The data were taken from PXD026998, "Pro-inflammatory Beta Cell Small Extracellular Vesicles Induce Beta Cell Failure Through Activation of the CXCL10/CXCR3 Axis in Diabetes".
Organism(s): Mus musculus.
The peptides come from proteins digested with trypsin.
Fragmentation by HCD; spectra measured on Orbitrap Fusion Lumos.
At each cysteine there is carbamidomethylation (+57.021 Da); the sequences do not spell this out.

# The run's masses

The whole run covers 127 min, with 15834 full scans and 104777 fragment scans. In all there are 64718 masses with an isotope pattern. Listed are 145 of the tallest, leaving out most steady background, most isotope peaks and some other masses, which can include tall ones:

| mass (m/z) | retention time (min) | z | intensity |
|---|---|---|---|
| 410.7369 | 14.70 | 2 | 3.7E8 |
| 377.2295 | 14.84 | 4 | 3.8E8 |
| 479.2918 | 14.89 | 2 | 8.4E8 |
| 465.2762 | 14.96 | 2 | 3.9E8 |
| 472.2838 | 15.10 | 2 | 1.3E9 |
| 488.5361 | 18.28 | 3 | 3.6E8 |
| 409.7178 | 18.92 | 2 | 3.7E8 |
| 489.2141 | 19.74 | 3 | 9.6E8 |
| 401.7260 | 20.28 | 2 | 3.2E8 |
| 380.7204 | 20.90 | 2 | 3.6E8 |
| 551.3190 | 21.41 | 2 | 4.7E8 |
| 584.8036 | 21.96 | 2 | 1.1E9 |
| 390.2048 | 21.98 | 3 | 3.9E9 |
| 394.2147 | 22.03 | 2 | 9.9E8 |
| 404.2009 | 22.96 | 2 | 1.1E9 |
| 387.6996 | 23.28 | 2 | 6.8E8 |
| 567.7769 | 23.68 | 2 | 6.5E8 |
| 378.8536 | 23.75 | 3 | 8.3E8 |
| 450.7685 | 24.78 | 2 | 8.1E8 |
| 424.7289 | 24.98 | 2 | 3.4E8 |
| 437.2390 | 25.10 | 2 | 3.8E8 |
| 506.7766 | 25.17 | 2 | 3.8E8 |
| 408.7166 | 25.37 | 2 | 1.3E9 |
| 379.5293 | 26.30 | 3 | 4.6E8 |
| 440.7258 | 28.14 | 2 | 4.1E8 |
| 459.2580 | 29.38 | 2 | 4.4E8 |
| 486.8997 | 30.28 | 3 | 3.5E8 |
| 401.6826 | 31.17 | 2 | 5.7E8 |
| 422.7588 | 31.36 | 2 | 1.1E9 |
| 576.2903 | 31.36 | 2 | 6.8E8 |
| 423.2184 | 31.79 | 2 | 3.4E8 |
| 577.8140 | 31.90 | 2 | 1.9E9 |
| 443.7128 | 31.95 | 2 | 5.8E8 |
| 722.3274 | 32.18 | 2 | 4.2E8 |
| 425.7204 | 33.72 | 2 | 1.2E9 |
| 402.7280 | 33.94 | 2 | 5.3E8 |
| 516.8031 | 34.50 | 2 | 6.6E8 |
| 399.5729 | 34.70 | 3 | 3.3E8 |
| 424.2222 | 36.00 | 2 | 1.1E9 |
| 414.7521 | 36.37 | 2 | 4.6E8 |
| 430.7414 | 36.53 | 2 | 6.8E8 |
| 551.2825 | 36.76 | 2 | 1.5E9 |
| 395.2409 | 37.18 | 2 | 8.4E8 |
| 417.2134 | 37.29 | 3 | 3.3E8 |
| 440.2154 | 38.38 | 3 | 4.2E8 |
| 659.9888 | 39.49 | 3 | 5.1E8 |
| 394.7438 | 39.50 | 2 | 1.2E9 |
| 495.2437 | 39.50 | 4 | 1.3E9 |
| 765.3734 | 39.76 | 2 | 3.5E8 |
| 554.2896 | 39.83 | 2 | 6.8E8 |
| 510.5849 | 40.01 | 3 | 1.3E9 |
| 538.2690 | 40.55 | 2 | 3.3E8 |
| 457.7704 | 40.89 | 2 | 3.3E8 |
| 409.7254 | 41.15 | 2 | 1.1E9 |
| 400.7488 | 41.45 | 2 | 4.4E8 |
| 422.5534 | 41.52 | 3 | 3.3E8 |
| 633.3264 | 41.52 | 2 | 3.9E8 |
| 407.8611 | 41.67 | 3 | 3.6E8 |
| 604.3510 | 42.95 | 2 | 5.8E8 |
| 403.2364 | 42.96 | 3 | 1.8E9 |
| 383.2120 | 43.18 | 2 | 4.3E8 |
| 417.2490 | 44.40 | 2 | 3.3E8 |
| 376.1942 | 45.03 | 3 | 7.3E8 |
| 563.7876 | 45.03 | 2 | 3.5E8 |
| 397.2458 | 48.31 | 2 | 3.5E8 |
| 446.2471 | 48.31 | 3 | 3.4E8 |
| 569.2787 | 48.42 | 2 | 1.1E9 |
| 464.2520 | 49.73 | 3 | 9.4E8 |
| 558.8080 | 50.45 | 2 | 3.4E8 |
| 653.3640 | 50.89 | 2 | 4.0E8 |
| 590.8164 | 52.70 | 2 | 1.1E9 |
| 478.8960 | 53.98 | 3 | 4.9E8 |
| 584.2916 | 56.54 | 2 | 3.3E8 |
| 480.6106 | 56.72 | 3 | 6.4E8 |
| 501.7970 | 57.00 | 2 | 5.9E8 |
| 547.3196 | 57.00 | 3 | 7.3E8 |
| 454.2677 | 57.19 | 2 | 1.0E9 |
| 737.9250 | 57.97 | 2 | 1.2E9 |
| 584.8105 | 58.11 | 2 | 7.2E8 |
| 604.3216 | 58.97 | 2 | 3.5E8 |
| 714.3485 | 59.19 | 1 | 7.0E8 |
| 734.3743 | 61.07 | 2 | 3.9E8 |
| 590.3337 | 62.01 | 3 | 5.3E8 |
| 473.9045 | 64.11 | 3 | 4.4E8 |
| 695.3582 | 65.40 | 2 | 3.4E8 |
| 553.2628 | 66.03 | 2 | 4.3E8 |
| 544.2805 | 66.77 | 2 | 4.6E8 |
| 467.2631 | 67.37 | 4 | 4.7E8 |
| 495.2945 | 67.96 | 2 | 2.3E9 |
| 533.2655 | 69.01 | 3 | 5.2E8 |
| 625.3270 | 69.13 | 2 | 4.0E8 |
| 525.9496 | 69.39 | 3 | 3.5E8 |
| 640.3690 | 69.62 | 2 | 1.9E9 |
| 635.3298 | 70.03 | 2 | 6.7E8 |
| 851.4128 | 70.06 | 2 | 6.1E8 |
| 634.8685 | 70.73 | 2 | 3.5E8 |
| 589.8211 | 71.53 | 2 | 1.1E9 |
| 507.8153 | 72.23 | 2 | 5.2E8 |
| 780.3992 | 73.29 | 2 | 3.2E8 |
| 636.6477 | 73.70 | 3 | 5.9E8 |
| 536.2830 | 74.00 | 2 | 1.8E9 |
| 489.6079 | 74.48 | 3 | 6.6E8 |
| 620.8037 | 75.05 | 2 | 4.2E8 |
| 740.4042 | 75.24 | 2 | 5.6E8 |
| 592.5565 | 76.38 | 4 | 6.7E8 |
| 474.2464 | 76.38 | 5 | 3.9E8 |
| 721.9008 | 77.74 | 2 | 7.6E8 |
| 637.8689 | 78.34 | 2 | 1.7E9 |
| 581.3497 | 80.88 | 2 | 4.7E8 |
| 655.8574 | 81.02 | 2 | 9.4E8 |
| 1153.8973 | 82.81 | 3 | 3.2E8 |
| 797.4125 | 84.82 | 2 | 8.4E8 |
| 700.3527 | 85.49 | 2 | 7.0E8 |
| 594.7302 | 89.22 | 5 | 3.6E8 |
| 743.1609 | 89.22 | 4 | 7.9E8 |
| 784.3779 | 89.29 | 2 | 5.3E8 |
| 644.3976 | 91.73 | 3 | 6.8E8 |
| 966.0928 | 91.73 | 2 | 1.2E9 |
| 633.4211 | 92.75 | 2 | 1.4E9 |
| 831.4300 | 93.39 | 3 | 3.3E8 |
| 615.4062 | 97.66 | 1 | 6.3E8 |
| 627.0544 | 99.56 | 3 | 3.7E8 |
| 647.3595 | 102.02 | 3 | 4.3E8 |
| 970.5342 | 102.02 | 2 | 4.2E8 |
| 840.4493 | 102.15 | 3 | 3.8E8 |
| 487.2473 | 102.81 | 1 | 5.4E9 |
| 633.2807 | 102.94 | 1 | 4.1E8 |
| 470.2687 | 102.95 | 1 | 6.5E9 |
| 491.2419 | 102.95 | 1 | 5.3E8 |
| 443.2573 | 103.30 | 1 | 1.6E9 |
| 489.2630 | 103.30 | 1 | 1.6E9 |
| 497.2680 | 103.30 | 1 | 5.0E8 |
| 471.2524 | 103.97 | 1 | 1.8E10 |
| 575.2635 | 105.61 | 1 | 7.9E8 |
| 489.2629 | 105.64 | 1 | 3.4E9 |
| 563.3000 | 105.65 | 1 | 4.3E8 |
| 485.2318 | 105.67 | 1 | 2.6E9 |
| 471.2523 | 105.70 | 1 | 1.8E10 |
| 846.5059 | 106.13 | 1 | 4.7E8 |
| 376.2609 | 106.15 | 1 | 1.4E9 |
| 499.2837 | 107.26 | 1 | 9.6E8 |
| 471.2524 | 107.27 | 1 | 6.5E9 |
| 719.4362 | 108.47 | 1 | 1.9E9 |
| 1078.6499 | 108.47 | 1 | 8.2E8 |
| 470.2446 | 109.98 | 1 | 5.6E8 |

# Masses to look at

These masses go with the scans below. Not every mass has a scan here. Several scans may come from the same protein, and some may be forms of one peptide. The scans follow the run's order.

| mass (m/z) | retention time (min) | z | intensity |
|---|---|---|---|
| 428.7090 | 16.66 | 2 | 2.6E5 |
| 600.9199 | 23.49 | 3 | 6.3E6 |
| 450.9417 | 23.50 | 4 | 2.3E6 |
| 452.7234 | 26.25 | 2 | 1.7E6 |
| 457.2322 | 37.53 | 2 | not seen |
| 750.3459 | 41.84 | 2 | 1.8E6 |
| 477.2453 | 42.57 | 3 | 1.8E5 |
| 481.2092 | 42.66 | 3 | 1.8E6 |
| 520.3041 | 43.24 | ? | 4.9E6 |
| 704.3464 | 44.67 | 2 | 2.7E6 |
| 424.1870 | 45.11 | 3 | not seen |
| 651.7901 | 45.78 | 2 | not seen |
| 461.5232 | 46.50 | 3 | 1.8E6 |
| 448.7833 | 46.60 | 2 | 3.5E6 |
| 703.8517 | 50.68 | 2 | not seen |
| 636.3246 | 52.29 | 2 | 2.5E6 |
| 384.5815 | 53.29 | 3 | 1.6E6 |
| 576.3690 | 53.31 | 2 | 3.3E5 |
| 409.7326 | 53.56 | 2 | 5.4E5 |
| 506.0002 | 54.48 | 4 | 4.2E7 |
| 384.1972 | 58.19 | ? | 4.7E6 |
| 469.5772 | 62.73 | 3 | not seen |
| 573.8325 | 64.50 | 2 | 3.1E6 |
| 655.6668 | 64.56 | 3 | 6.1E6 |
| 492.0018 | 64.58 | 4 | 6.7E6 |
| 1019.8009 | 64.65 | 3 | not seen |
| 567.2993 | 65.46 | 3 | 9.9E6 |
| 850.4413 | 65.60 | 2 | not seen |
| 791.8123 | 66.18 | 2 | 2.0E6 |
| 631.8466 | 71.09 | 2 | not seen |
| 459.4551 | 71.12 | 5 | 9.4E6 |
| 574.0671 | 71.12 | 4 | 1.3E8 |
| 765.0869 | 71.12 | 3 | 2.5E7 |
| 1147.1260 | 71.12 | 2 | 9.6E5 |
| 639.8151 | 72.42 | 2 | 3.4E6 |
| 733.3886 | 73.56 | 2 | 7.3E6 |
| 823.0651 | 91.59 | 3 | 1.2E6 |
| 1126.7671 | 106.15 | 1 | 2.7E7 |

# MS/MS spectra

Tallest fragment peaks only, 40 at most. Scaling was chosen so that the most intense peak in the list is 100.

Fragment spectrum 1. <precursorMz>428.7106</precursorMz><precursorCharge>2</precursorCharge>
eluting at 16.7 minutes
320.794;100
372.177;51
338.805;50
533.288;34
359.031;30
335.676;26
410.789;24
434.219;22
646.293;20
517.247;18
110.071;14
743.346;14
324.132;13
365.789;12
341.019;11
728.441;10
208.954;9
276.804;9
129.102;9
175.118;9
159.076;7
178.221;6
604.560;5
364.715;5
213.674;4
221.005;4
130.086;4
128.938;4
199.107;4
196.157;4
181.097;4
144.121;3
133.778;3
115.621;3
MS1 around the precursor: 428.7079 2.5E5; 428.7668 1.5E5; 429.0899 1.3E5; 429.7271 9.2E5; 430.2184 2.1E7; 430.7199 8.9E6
Fragment matches:
imm. H	110.071
a2	159.076
y1	175.118
b3	324.132
y5^2	335.676
y3	434.219
y4	533.288
Possible peptides:
1) ADHVVCR | 0.75
2) something else | 0.25
From: Na(+)/H(+) exchange regulatory cofactor NHE-RF4 (Nherf4, Q99MJ6), if the peptide is right

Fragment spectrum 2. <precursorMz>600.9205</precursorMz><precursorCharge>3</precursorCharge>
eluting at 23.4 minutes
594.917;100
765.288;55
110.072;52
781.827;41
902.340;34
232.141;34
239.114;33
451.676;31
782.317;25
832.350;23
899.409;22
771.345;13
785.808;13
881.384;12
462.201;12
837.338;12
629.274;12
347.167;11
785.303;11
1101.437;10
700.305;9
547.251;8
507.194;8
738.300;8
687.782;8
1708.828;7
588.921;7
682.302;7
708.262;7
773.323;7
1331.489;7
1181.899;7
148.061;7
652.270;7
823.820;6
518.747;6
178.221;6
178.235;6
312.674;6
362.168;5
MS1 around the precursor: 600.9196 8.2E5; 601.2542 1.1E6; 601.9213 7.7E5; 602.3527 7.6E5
Fragment matches:
imm. H	110.072
y2	232.141
b2	239.114
y3	347.167
y8^2	451.676
y4	462.201
y9-NH3^2	507.194
b11^2	547.251
parent-H2O^3	594.917
b6	629.274
y12^2	652.270
b7-H2O	682.302
y13^2	687.782
b7	700.305
y6	708.262
y14^2	738.300
y7	765.288
b8	771.345
y15^2	781.827
b15^2	785.303
b15^2 isotope	785.808
y16-NH3^2	823.820
y16^2	832.350
b9-H2O	881.384
b9	899.409
y8	902.340
y10	1101.437
Possible peptides:
1) HTSTAMAAQHGMDDDGR | 0.99

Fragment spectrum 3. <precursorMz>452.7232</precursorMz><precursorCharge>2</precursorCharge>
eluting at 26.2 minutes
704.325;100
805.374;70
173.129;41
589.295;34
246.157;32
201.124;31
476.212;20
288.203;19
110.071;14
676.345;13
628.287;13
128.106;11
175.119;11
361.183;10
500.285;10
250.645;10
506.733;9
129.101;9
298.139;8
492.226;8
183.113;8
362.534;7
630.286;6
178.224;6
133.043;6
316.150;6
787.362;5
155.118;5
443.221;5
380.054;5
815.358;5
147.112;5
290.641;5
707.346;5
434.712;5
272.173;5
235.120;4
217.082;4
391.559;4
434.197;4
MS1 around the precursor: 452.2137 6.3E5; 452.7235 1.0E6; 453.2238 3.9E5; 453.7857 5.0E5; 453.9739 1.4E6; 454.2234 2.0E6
Fragment matches:
a2	173.129
y1	175.119
b2-H2O	183.113
b2	201.124
internal TD	217.082
y2	246.157
b3-H2O	298.139
b3	316.150
y3	361.183
y4	476.212
y5	589.295
y6	704.325
y7-H2O	787.362
y7	805.374
Possible peptides:
1) VTDLDDAR | 0.99
From: Extracellular tyrosine-protein kinase PKDCC (Pkdcc, Q5RJI4)

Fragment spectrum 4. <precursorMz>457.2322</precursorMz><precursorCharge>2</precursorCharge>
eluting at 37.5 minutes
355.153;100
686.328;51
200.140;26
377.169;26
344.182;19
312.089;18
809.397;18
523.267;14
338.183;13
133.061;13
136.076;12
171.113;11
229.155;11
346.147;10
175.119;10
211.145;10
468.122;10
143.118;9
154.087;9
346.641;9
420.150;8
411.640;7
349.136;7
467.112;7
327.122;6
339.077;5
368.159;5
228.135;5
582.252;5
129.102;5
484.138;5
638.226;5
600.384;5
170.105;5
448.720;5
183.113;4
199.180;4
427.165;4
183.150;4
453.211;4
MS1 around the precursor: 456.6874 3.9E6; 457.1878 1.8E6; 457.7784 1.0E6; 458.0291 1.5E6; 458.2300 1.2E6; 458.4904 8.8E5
Fragment matches:
imm. Y	136.076
y1	175.119
a2	200.140
b2	228.135
y2	338.183
parent-NH3^2	448.720
y4	523.267
y5	686.328
Possible peptides:
1) NLYNAYR | 0.65
2) something else | 0.35
From: Extracellular tyrosine-protein kinase PKDCC (Pkdcc, Q5RJI4), if the peptide is right

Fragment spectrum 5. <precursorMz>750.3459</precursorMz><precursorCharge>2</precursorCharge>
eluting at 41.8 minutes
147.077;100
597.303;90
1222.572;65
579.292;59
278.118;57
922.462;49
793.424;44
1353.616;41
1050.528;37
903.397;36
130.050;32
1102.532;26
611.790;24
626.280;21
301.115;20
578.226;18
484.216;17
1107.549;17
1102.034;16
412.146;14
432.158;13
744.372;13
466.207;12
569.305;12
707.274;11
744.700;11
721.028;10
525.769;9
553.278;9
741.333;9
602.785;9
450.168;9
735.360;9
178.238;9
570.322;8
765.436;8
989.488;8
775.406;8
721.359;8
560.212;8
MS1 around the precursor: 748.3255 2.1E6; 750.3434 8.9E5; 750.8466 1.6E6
Fragment matches:
y1-NH3	130.050
y1	147.077
y2	278.118
internal QGD	301.115
y4-H2O	432.158
y4	450.168
b5-H2O	466.207
b5	484.216
b10^2	525.769
y5-H2O	560.212
a6	569.305
y5	578.226
b6-H2O	579.292
b6	597.303
b12-H2O^2	602.785
b12^2	611.790
internal PVEQGD	626.280
y6	707.274
parent-H2O^2	741.333
b8-H2O	775.406
b8	793.424
y8	903.397
b9	922.462
b10	1050.528
b11	1107.549
b12	1222.572
b13	1353.616
Possible peptides:
1) SGTHTLPVEQGDMQ | 0.99

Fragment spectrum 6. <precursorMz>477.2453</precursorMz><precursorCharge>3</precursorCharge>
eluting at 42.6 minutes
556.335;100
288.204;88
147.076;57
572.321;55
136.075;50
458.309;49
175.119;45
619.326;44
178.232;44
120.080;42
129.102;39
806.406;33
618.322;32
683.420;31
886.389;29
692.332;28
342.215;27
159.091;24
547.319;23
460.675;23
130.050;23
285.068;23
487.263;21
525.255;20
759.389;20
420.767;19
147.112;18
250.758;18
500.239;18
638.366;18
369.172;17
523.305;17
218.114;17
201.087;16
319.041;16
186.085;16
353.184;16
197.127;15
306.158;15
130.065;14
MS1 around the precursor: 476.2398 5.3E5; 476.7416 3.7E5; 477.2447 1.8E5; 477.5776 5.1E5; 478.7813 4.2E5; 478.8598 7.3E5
Fragment matches: nothing assigned
Possible peptides: no confident match

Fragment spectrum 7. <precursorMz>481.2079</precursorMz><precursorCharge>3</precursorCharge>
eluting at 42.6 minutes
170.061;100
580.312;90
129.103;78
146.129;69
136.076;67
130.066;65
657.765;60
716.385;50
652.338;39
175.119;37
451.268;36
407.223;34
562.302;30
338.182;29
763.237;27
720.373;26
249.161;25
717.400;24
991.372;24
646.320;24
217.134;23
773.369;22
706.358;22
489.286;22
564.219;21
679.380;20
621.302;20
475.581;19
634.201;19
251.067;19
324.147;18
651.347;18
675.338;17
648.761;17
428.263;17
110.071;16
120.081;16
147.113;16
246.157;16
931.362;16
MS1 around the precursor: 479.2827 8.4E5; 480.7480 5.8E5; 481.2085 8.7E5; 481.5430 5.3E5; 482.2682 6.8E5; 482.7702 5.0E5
Fragment matches:
imm. H	110.071
imm. Y	136.076
y1	175.119
y2	338.182
y3	451.268
y4-H2O	562.302
y8^2	564.219
y4	580.312
b4	634.201
y5	679.380
b5	763.237
Possible peptides:
1) KWHEEVEIYR with an iron(III) ion in place of three protons (+52.911 Da) (unlocalised) | 0.90

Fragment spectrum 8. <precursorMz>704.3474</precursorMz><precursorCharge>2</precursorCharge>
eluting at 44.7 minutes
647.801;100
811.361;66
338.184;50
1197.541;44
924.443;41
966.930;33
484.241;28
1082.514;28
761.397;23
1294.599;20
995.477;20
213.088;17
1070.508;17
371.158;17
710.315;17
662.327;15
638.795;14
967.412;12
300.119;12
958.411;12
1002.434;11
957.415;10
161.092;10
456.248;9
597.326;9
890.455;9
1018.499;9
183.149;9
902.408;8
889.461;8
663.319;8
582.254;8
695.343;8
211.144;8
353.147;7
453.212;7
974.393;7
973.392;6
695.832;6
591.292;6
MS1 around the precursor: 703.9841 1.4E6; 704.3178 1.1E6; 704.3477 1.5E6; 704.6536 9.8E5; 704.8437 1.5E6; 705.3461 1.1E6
Fragment matches:
a2	183.149
b2	211.144
internal PD	213.088
internal PDS	300.119
y2	338.184
internal PDSA	371.158
y3	453.212
a5	456.248
b5	484.241
y4	582.254
b6	597.326
y11-H2O^2	638.795
y11^2	647.801
parent-H2O^2	695.343
parent-NH3^2	695.832
y5	710.315
y6	811.361
y7	924.443
y8	995.477
b10	1070.508
y9	1082.514
y10	1197.541
y11	1294.599
Possible peptides:
1) IPDSAITQEDYR | 0.90
From: Extracellular tyrosine-protein kinase PKDCC (Pkdcc, Q5RJI4)

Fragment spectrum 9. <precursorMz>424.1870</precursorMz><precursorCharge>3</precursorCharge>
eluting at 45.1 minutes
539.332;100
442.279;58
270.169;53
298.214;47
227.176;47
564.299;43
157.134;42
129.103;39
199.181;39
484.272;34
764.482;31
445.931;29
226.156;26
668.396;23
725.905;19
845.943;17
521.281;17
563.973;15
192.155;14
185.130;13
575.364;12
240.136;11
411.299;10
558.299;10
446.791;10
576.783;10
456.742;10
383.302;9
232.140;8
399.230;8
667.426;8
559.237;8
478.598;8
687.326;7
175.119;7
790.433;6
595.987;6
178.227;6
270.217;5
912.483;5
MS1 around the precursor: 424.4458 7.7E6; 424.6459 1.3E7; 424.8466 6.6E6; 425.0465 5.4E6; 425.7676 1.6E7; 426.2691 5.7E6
Fragment matches: nothing assigned
Possible peptides: unidentified

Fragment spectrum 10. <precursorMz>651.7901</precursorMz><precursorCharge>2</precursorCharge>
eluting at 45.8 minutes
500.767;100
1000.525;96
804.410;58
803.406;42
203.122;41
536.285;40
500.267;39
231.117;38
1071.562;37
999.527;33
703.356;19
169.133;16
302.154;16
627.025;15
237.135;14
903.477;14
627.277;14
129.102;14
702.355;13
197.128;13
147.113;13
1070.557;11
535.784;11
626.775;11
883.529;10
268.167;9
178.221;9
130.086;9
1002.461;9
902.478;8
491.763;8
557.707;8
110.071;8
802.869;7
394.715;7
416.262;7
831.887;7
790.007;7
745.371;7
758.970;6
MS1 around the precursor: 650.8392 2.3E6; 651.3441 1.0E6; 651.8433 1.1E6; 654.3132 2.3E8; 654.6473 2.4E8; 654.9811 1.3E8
Fragment matches: nothing assigned
Possible peptides: unidentified

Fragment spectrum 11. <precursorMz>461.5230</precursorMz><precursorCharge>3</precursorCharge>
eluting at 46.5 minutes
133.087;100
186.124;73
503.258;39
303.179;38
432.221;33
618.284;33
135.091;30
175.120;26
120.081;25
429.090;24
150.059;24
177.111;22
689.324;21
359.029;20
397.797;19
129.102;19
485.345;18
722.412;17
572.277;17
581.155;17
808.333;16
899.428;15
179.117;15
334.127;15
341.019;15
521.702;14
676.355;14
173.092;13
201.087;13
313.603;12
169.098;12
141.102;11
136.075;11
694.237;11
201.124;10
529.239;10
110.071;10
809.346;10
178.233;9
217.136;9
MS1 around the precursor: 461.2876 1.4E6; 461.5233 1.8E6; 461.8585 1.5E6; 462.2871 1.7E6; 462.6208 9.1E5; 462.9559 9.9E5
Fragment matches:
y1	175.120
a2	186.124
y2	303.179
y3	432.221
y4	503.258
b5	581.155
y5	618.284
y6	689.324
b6	694.237
Possible peptides:
1) NVQDAIADAEQR and an iron(III) ion in place of three protons (+52.911 Da), position not fixed by the fragments | 0.90
From: Keratin, type II cytoskeletal 2 epidermal (KRT2, P35908, Homo sapiens) (or a close relative), a common contaminant

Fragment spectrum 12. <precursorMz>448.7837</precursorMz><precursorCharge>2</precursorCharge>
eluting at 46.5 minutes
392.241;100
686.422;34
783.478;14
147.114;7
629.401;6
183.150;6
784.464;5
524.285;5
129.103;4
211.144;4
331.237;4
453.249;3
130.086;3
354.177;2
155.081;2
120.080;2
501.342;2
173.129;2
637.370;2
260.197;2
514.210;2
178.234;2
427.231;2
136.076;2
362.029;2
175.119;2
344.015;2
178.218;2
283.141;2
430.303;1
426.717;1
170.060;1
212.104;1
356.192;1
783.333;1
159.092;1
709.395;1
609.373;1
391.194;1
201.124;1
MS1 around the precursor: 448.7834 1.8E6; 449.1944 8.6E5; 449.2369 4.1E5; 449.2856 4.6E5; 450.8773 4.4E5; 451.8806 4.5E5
Fragment matches:
y1-H2O	129.103
y1-NH3	130.086
y1	147.114
internal PG	155.081
a2	183.150
b2	211.144
internal PGG	212.104
y2	260.197
internal PGGA	283.141
y3	331.237
internal PGGAA	354.177
y9^2	392.241
y4	430.303
internal PGGAAV	453.249
y5	501.342
a8	609.373
y7	629.401
b8	637.370
y8	686.422
y9	783.478
Possible peptides:
1) LPGGAAVALK | 0.99
From: Extracellular tyrosine-protein kinase PKDCC (Pkdcc, Q5RJI4)

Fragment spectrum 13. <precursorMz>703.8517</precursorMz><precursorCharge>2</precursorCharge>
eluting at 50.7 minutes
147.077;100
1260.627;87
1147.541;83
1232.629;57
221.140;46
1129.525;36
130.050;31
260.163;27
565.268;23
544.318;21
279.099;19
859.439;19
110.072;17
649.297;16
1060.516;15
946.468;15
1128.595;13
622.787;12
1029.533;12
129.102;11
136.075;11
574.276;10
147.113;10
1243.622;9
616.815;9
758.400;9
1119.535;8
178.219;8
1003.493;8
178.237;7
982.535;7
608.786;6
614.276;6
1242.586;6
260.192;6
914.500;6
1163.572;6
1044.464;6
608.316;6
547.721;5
Fragment matches:
y1-NH3	130.050
imm. Y	136.075
y1	147.077
y2	260.163
b2	279.099
b11-H2O^2	565.268
b11^2	574.276
b5	649.297
y8	758.400
b7	859.439
y9	914.500
b8	946.468
b9	1003.493
y10	1029.533
b10	1060.516
y11	1128.595
b11-H2O	1129.525
b11	1147.541
a12	1232.629
y12	1243.622
b12	1260.627
Possible peptides:
1) YDVDRPLSGGSIQ | 0.99

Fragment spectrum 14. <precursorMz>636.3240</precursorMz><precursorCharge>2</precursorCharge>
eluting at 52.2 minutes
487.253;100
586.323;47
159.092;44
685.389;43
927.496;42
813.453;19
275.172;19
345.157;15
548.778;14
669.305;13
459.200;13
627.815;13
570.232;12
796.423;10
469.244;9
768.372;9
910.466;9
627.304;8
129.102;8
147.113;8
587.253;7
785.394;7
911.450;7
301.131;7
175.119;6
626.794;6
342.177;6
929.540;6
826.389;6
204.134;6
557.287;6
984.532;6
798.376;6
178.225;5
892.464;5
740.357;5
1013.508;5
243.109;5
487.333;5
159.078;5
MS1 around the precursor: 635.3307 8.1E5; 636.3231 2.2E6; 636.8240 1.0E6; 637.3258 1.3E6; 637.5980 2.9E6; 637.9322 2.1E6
Fragment matches:
y1-H2O	129.102
y1	147.113
b2	159.078
imm. W	159.092
y2	204.134
internal NQ	243.109
y3	275.172
internal WN	301.131
internal NQV	342.177
b3	345.157
b4	459.200
y5-H2O	469.244
y5	487.253
y10-NH3^2	548.778
y10^2	557.287
b5-NH3	570.232
y6	586.323
b5	587.253
parent-NH3^2	627.815
b6-NH3	669.305
y7	685.389
b7-NH3	768.372
b7	785.394
y8-NH3	796.423
y8	813.453
y9-NH3	910.466
y9	927.496
Possible peptides:
1) TGWNQVVPDAGK | 0.99
From: Extracellular tyrosine-protein kinase PKDCC (Pkdcc, Q5RJI4)

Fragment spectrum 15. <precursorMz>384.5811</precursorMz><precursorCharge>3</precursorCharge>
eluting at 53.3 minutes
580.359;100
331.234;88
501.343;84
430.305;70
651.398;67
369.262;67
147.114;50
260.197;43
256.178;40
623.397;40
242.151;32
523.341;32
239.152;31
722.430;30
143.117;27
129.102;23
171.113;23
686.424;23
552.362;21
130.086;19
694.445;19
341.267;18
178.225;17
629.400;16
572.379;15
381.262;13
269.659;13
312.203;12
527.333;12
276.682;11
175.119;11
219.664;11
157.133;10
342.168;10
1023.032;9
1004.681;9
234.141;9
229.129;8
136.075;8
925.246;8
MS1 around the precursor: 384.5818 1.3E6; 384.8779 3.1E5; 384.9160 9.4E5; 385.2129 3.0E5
Compared with scan 12, the neutral mass is about 255.17 Da heavier. Shared peaks include scan 12's y1, y2, y3, y4, y5, y7 and y8.
Fragment matches:
y1-H2O	129.102
y1-NH3	130.086
internal AV-CO	143.117
y1	147.114
internal AV	171.113
b2-NH3	239.152
internal AAV	242.151
b2	256.178
y2	260.197
y3	331.234
a3	341.267
b3	369.262
y4	430.305
y5	501.343
b5	523.341
a6	552.362
y6	572.379
b6	580.359
a7	623.397
y7	629.400
b7	651.398
y8	686.424
b8	722.430
Possible peptides:
1) VRLPGGAAVALK | 0.99
From: Extracellular tyrosine-protein kinase PKDCC (Pkdcc, Q5RJI4)

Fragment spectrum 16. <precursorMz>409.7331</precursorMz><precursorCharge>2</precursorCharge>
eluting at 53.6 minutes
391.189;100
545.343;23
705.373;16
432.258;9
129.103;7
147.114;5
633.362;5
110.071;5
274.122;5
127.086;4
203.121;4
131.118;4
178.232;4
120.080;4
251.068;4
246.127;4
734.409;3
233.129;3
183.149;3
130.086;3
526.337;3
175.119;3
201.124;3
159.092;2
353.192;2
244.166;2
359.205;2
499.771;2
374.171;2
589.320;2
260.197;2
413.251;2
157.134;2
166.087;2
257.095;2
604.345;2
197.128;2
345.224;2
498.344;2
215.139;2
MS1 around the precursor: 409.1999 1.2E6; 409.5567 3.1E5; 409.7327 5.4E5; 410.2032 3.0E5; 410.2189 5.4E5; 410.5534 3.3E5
Fragment matches:
y1	175.119
a2	246.127
b2	274.122
y3	345.224
y6^2	353.192
y4	432.258
y5	545.343
y6	705.373
Possible peptides:
1) ICLSLGR | 0.90
From: Extracellular tyrosine-protein kinase PKDCC (Pkdcc, Q5RJI4)

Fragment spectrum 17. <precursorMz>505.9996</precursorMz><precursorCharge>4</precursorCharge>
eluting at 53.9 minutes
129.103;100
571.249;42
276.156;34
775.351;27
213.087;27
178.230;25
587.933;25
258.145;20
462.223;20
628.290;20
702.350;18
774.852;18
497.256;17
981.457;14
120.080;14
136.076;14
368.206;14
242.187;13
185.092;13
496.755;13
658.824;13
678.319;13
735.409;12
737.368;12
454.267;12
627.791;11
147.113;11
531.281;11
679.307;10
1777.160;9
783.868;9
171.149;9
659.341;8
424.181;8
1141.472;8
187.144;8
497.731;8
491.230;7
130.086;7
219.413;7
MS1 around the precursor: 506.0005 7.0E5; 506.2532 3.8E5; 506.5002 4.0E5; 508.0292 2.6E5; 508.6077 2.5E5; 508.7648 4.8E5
Fragment matches: nothing assigned
Possible peptides: unknown

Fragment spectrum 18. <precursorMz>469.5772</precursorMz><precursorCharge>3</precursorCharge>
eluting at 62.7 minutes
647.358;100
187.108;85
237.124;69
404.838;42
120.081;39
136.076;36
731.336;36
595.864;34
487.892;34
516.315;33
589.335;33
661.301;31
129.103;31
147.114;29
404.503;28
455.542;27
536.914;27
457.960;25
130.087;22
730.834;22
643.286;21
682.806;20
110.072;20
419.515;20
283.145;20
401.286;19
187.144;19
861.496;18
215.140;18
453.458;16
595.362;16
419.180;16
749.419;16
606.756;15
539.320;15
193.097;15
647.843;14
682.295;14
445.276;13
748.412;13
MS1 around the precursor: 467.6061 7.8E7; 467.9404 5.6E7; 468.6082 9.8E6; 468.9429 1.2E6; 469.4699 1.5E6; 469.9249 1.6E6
Fragment matches:
y3	401.286
y4	516.315
b6-H2O	643.286
y5	647.358
b6	661.301
Possible peptides:
1) KEMGNTVMDIIR | 0.90
From: CD82 antigen (Cd82, P40237)

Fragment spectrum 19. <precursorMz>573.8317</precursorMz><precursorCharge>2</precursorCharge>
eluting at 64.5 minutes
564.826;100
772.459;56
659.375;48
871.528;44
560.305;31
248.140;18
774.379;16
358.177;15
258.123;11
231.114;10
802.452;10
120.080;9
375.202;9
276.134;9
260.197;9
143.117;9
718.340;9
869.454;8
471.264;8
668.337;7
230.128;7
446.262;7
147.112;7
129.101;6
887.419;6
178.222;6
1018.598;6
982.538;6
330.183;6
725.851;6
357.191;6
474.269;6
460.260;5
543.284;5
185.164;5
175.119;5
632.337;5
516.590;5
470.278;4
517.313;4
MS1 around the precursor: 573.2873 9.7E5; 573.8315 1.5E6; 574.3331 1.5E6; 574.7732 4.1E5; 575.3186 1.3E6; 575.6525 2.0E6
Fragment matches:
imm. F	120.080
y1-H2O	129.101
y1	147.112
a2	248.140
b2-H2O	258.123
y2	260.197
b2	276.134
b3-H2O	357.191
b3-NH3	358.177
b3	375.202
y4	446.262
b4-H2O	470.278
b4-NH3	471.264
y5-NH3	543.284
y5	560.305
parent-H2O^2	564.826
y6	659.375
y7	772.459
b8-H2O	869.454
y8	871.528
b9-H2O	982.538
y9	1018.598
Possible peptides:
1) QFVLVNGELK | 0.99
From: Extracellular tyrosine-protein kinase PKDCC (Pkdcc, Q5RJI4)

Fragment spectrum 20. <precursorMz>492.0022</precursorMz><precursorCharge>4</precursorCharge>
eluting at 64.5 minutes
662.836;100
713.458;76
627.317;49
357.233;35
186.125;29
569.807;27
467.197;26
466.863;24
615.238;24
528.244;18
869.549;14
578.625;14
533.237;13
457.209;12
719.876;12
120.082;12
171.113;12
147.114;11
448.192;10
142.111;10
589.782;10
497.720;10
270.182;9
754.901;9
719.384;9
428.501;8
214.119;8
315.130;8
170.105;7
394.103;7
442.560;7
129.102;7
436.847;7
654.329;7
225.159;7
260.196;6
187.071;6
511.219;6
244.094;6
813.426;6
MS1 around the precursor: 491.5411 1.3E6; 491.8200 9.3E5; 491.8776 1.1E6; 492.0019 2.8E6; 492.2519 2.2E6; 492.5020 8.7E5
Fragment matches:
y1-H2O	129.102
y1	147.114
a2	186.125
internal DA	187.071
b2	214.119
internal QD	244.094
y2	260.196
internal QDA	315.130
b4	457.209
b5-NH3	511.219
b5	528.244
y10^2	569.807
y11^2	627.317
y12-NH3^2	654.329
y12^2	662.836
y13^2	719.384
y14^2	754.901
Possible peptides:
1) NVQDAIADAEQRGEHALK | 0.90
From: Keratin, type II cytoskeletal 2 epidermal (KRT2, P35908, Homo sapiens) (or a close relative), a common contaminant

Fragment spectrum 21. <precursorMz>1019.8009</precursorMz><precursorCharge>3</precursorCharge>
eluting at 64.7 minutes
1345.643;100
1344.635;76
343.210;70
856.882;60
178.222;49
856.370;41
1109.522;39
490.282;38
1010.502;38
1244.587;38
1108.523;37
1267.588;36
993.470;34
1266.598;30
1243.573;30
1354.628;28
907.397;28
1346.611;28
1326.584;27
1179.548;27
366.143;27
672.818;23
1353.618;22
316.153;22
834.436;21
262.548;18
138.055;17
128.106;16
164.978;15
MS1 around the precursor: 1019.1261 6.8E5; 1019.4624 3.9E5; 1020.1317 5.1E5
Fragment matches:
b3	316.153
y3	343.210
y4	490.282
b12^2	672.818
y15^2	856.370
y8	993.470
y9	1108.523
y9 isotope	1109.522
y10	1179.548
b11	1243.573
b11 isotope	1244.587
y11	1266.598
b12	1344.635
b12 isotope	1345.643
y12	1353.618
y12 isotope	1354.628
Possible peptides:
1) VTDLDDARVEETPCTSSADCTLEFPAR via the M+2 peak | 0.90
From: Extracellular tyrosine-protein kinase PKDCC (Pkdcc, Q5RJI4)

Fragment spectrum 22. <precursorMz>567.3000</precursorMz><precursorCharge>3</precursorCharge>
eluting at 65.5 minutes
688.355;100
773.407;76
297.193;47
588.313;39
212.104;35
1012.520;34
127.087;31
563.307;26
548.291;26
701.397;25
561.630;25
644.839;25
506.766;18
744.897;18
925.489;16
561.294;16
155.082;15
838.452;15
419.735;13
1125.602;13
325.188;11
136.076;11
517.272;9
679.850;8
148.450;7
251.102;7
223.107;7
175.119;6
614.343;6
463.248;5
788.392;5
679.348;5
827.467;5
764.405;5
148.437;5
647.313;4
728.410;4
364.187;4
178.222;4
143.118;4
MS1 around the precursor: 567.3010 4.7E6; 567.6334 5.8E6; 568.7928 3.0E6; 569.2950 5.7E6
Fragment matches:
a2	127.087
imm. Y	136.076
b2	155.082
y1	175.119
b3	212.104
internal SY-CO	223.107
internal SY	251.102
a4	297.193
b4	325.188
internal LSY	364.187
y7^2	419.735
y8^2	463.248
y9^2	506.766
y4	517.272
y15^3	548.291
parent-H2O^3	561.294
parent-H2O^3 isotope	561.630
y10^2	563.307
y5	588.313
y11^2	644.839
y12-H2O^2	679.348
y12-H2O^2 isotope	679.850
y6	701.397
y13^2	744.897
y14-H2O^2	764.405
y14^2	773.407
y7	838.452
y8	925.489
y9	1012.520
y10	1125.602
Possible peptides:
1) GPGLSYLSSHIANVER | 0.99

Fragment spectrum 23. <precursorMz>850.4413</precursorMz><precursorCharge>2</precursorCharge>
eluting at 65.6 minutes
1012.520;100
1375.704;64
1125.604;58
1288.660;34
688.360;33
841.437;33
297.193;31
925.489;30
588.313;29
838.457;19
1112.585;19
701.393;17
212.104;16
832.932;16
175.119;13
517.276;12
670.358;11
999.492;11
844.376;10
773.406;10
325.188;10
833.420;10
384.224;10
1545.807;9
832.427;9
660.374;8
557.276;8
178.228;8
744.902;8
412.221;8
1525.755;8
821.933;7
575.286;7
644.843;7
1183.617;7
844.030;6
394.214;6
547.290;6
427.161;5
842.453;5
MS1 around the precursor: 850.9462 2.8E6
Same neutral mass as scan 22, at another charge and at about the same time. The peaks in common include that scan's y6, y7, y8, y9, y10, y11^2, y13^2 and y14^2.
Fragment matches:
y1	175.119
b3	212.104
a4	297.193
b4	325.188
a5	384.224
b5-H2O	394.214
b5	412.221
y4	517.276
a6	547.290
b6-H2O	557.276
b6	575.286
y5	588.313
y11^2	644.843
a7	660.374
b7-H2O	670.358
b7	688.360
y6	701.393
y13^2	744.902
y14^2	773.406
y15^2	821.933
y7	838.457
parent-H2O^2	841.437
y8	925.489
b10	999.492
y9	1012.520
b11	1112.585
y10	1125.604
b12	1183.617
y11	1288.660
y12	1375.704
b15	1525.755
y14	1545.807
Possible peptides:
1) GPGLSYLSSHIANVER | 0.99

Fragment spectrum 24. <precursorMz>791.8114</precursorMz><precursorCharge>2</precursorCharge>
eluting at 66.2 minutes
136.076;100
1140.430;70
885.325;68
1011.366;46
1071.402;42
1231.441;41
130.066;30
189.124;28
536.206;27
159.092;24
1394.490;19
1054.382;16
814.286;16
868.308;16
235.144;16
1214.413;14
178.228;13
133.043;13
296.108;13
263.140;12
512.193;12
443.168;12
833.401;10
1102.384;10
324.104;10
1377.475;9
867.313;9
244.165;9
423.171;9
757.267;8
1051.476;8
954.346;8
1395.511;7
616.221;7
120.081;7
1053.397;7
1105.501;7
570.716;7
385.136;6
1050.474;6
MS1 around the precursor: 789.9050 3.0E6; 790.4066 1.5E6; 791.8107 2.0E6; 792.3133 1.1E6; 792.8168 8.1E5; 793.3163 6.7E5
Fragment matches:
imm. C(cam)	133.043
imm. Y	136.076
imm. W	159.092
y2	189.124
internal YV-CO	235.144
internal YV	263.140
internal CY-CO	296.108
internal CY	324.104
internal PDGD	385.136
internal CYV	423.171
b7	757.267
b8	814.286
b9-H2O	867.313
b9-NH3	868.308
b9	885.325
b10-H2O	1053.397
b10-NH3	1054.382
b10	1071.402
b11-NH3	1214.413
b11	1231.441
b12-NH3	1377.475
b12	1394.490
Possible peptides:
1) NPDGDEEGAWCYVA | 0.90

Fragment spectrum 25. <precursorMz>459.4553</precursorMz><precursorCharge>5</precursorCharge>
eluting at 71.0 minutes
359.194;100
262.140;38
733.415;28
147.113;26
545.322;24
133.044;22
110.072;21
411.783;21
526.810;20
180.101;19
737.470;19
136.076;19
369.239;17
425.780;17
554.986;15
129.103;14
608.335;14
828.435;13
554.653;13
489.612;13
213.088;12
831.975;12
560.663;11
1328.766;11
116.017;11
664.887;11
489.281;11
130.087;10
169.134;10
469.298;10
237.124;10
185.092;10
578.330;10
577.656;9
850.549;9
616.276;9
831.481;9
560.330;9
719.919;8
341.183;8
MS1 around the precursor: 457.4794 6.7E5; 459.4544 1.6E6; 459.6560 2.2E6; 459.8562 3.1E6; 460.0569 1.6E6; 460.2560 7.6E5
Fragment matches:
imm. H	110.072
y1-H2O	129.103
y1-NH3	130.087
imm. C(cam)	133.044
imm. Y	136.076
y1	147.113
y3^2	180.101
internal PD-CO	185.092
internal PD	213.088
y2	262.140
y3-H2O	341.183
y3	359.194
b6^2	369.239
b7^2	425.780
b8^2	469.298
b12^3	489.281
b12^3 isotope	489.612
b9^2	526.810
b14^3	554.653
b14^3 isotope	554.986
b10^2	608.335
b11^2	664.887
b12^2	733.415
b6	737.470
y7	828.435
b14^2	831.481
b14^2 isotope	831.975
b7	850.549
b11	1328.766
Possible peptides:
1) LKRPIELSDYIHPVCLPDK | 0.99

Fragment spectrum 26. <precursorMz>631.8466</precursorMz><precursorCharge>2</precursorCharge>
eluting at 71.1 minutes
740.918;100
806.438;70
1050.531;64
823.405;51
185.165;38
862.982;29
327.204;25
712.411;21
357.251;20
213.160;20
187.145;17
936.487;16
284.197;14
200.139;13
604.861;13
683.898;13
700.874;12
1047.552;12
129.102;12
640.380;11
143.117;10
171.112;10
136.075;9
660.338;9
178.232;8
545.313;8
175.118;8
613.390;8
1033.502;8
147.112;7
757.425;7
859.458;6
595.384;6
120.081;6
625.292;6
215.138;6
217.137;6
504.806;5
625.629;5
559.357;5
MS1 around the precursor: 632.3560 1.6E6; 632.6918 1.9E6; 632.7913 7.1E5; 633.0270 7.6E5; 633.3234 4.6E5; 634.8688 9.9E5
Fragment matches:
y1-H2O	129.102
imm. Y	136.075
y1	147.112
a2	185.165
b2	213.160
b3	327.204
y3	357.251
y5	545.313
y6	660.338
y7	823.405
y8	936.487
y9-NH3	1033.502
y9	1050.531
Possible peptides:
1) LVNIYDGMPLK | 0.99
From: Exostosin-like 2 (Extl2, Q9ES89)

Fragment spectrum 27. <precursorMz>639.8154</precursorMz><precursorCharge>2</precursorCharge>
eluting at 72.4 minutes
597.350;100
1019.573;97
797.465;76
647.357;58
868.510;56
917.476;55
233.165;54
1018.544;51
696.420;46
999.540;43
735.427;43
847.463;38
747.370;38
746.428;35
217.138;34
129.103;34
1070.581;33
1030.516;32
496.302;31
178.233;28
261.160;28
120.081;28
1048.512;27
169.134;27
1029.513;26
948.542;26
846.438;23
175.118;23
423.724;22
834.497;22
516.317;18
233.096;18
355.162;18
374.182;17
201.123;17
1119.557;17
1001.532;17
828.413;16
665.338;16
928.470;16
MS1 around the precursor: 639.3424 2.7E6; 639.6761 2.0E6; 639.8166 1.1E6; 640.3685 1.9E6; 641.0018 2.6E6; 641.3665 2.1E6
Fragment matches:
y1	175.118
a2	233.096
y4	516.317
y5	647.357
y6	746.428
y7	847.463
y9	1018.544
Possible peptides:
1) EMGNTVMDIIR | 0.99
From: CD82 antigen (Cd82, P40237)
Likely interfering peptide: FLANVSTVLTSK [z=2] - b2 261.160, y7 735.427, y8 834.497, y9 948.542, y10 1019.573

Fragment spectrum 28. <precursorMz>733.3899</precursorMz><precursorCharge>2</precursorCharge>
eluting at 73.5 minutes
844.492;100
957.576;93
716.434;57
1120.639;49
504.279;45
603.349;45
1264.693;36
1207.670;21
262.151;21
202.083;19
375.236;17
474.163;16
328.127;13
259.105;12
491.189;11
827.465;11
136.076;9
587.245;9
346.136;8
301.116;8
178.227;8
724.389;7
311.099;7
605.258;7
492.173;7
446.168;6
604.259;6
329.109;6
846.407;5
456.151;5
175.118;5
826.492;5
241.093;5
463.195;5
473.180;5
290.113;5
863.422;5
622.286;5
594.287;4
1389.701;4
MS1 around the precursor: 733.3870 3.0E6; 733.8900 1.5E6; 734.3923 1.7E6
Fragment matches:
imm. Y	136.076
y1	175.118
b2	202.083
b3-H2O	241.093
b3	259.105
y2	262.151
b4-H2O	328.127
b4-NH3	329.109
b4	346.136
y3	375.236
b5-H2O	491.189
b5-NH3	492.173
y4	504.279
a6	594.287
y5	603.349
b6-NH3	605.258
b6	622.286
y6	716.434
parent-H2O^2	724.389
y7-NH3	827.465
y7	844.492
b8-NH3	846.407
b8	863.422
y8	957.576
y9	1120.639
y10	1207.670
y11	1264.693
Possible peptides:
1) SNGSYLQLVEISR | 0.99

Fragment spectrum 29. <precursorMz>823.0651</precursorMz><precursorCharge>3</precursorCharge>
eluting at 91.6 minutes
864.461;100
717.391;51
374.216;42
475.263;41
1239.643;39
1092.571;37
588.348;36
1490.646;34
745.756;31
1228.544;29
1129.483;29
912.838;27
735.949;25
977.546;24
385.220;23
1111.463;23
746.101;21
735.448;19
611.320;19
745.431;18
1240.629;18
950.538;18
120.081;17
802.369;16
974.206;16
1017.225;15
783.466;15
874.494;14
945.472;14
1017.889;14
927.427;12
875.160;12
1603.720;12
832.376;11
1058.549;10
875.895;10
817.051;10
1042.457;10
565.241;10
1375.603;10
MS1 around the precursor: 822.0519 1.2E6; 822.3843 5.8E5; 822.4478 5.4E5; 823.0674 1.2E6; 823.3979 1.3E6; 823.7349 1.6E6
Fragment matches: nothing assigned
Possible peptides: none found

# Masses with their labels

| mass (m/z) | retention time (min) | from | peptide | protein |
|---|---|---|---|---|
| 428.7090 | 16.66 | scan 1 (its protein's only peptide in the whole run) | ADHVVCR (uncertain) | Nherf4, if the peptide is right (rests on one peptide) |
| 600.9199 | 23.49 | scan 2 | HTSTAMAAQHGMDDDGR | - |
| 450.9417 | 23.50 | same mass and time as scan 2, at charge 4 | HTSTAMAAQHGMDDDGR | - |
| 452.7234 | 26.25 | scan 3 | VTDLDDAR | Pkdcc |
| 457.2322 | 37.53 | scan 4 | NLYNAYR (uncertain) | Pkdcc, if the peptide is right |
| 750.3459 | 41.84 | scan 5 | SGTHTLPVEQGDMQ | - |
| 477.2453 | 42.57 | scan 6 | unknown | - |
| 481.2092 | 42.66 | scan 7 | KWHEEVEIYR plus an iron(III) ion in place of three protons (+52.911 Da), site not determined | - |
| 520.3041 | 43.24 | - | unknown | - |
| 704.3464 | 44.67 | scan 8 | IPDSAITQEDYR | Pkdcc |
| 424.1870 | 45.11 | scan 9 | unknown | - |
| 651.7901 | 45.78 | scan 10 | unknown | - |
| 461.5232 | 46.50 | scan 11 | NVQDAIADAEQR with an iron(III) ion in place of three protons (+52.911 Da) (unlocalised) | KRT2 of Homo sapiens (or a close relative), a contaminant |
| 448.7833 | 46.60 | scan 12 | LPGGAAVALK | Pkdcc |
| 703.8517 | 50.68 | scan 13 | YDVDRPLSGGSIQ | - |
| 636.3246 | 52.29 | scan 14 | TGWNQVVPDAGK | Pkdcc |
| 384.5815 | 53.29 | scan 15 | VRLPGGAAVALK | Pkdcc |
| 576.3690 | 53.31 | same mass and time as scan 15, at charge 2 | VRLPGGAAVALK | Pkdcc |
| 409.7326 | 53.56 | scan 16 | ICLSLGR | Pkdcc |
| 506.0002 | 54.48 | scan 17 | unknown | - |
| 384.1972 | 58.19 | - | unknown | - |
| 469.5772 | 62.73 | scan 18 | KEMGNTVMDIIR | Cd82 |
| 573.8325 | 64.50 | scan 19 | QFVLVNGELK | Pkdcc |
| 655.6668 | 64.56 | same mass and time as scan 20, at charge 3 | NVQDAIADAEQRGEHALK | KRT2 of Homo sapiens (or a close relative), a contaminant |
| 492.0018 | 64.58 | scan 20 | NVQDAIADAEQRGEHALK | KRT2 of Homo sapiens (or a close relative), a contaminant |
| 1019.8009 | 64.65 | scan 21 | VTDLDDARVEETPCTSSADCTLEFPAR via the M+2 peak | Pkdcc |
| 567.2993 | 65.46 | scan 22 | GPGLSYLSSHIANVER | - |
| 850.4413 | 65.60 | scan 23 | GPGLSYLSSHIANVER | - |
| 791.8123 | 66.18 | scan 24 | NPDGDEEGAWCYVA | - |
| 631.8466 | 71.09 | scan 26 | LVNIYDGMPLK | Extl2 |
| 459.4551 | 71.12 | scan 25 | LKRPIELSDYIHPVCLPDK | - |
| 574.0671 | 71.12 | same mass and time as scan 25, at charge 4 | LKRPIELSDYIHPVCLPDK | - |
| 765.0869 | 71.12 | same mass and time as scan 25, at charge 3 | LKRPIELSDYIHPVCLPDK | - |
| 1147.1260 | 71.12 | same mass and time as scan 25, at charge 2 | LKRPIELSDYIHPVCLPDK | - |
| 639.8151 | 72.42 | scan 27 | EMGNTVMDIIR | Cd82 |
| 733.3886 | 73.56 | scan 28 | SNGSYLQLVEISR | - |
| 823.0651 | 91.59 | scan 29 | unknown | - |
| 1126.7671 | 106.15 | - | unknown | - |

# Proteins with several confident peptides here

- Scans 3, 8, 12, 14, 15, 16, 19 and 21: 8 peptides of Extracellular tyrosine-protein kinase PKDCC (Pkdcc, Q5RJI4). These scans cover residues 155-166, 255-261, 283-319, 411-422 and 473-484 of its 492 residues. Scan 4 may belong here too.
- Scans 11 and 20: 2 peptides of Keratin, type II cytoskeletal 2 epidermal (KRT2, P35908, Homo sapiens), a common contaminant. These scans cover residues 419-436 of its 639 residues.
- Scans 18 and 27: 2 peptides of CD82 antigen (Cd82, P40237). These scans cover residues 115-126 of its 266 residues.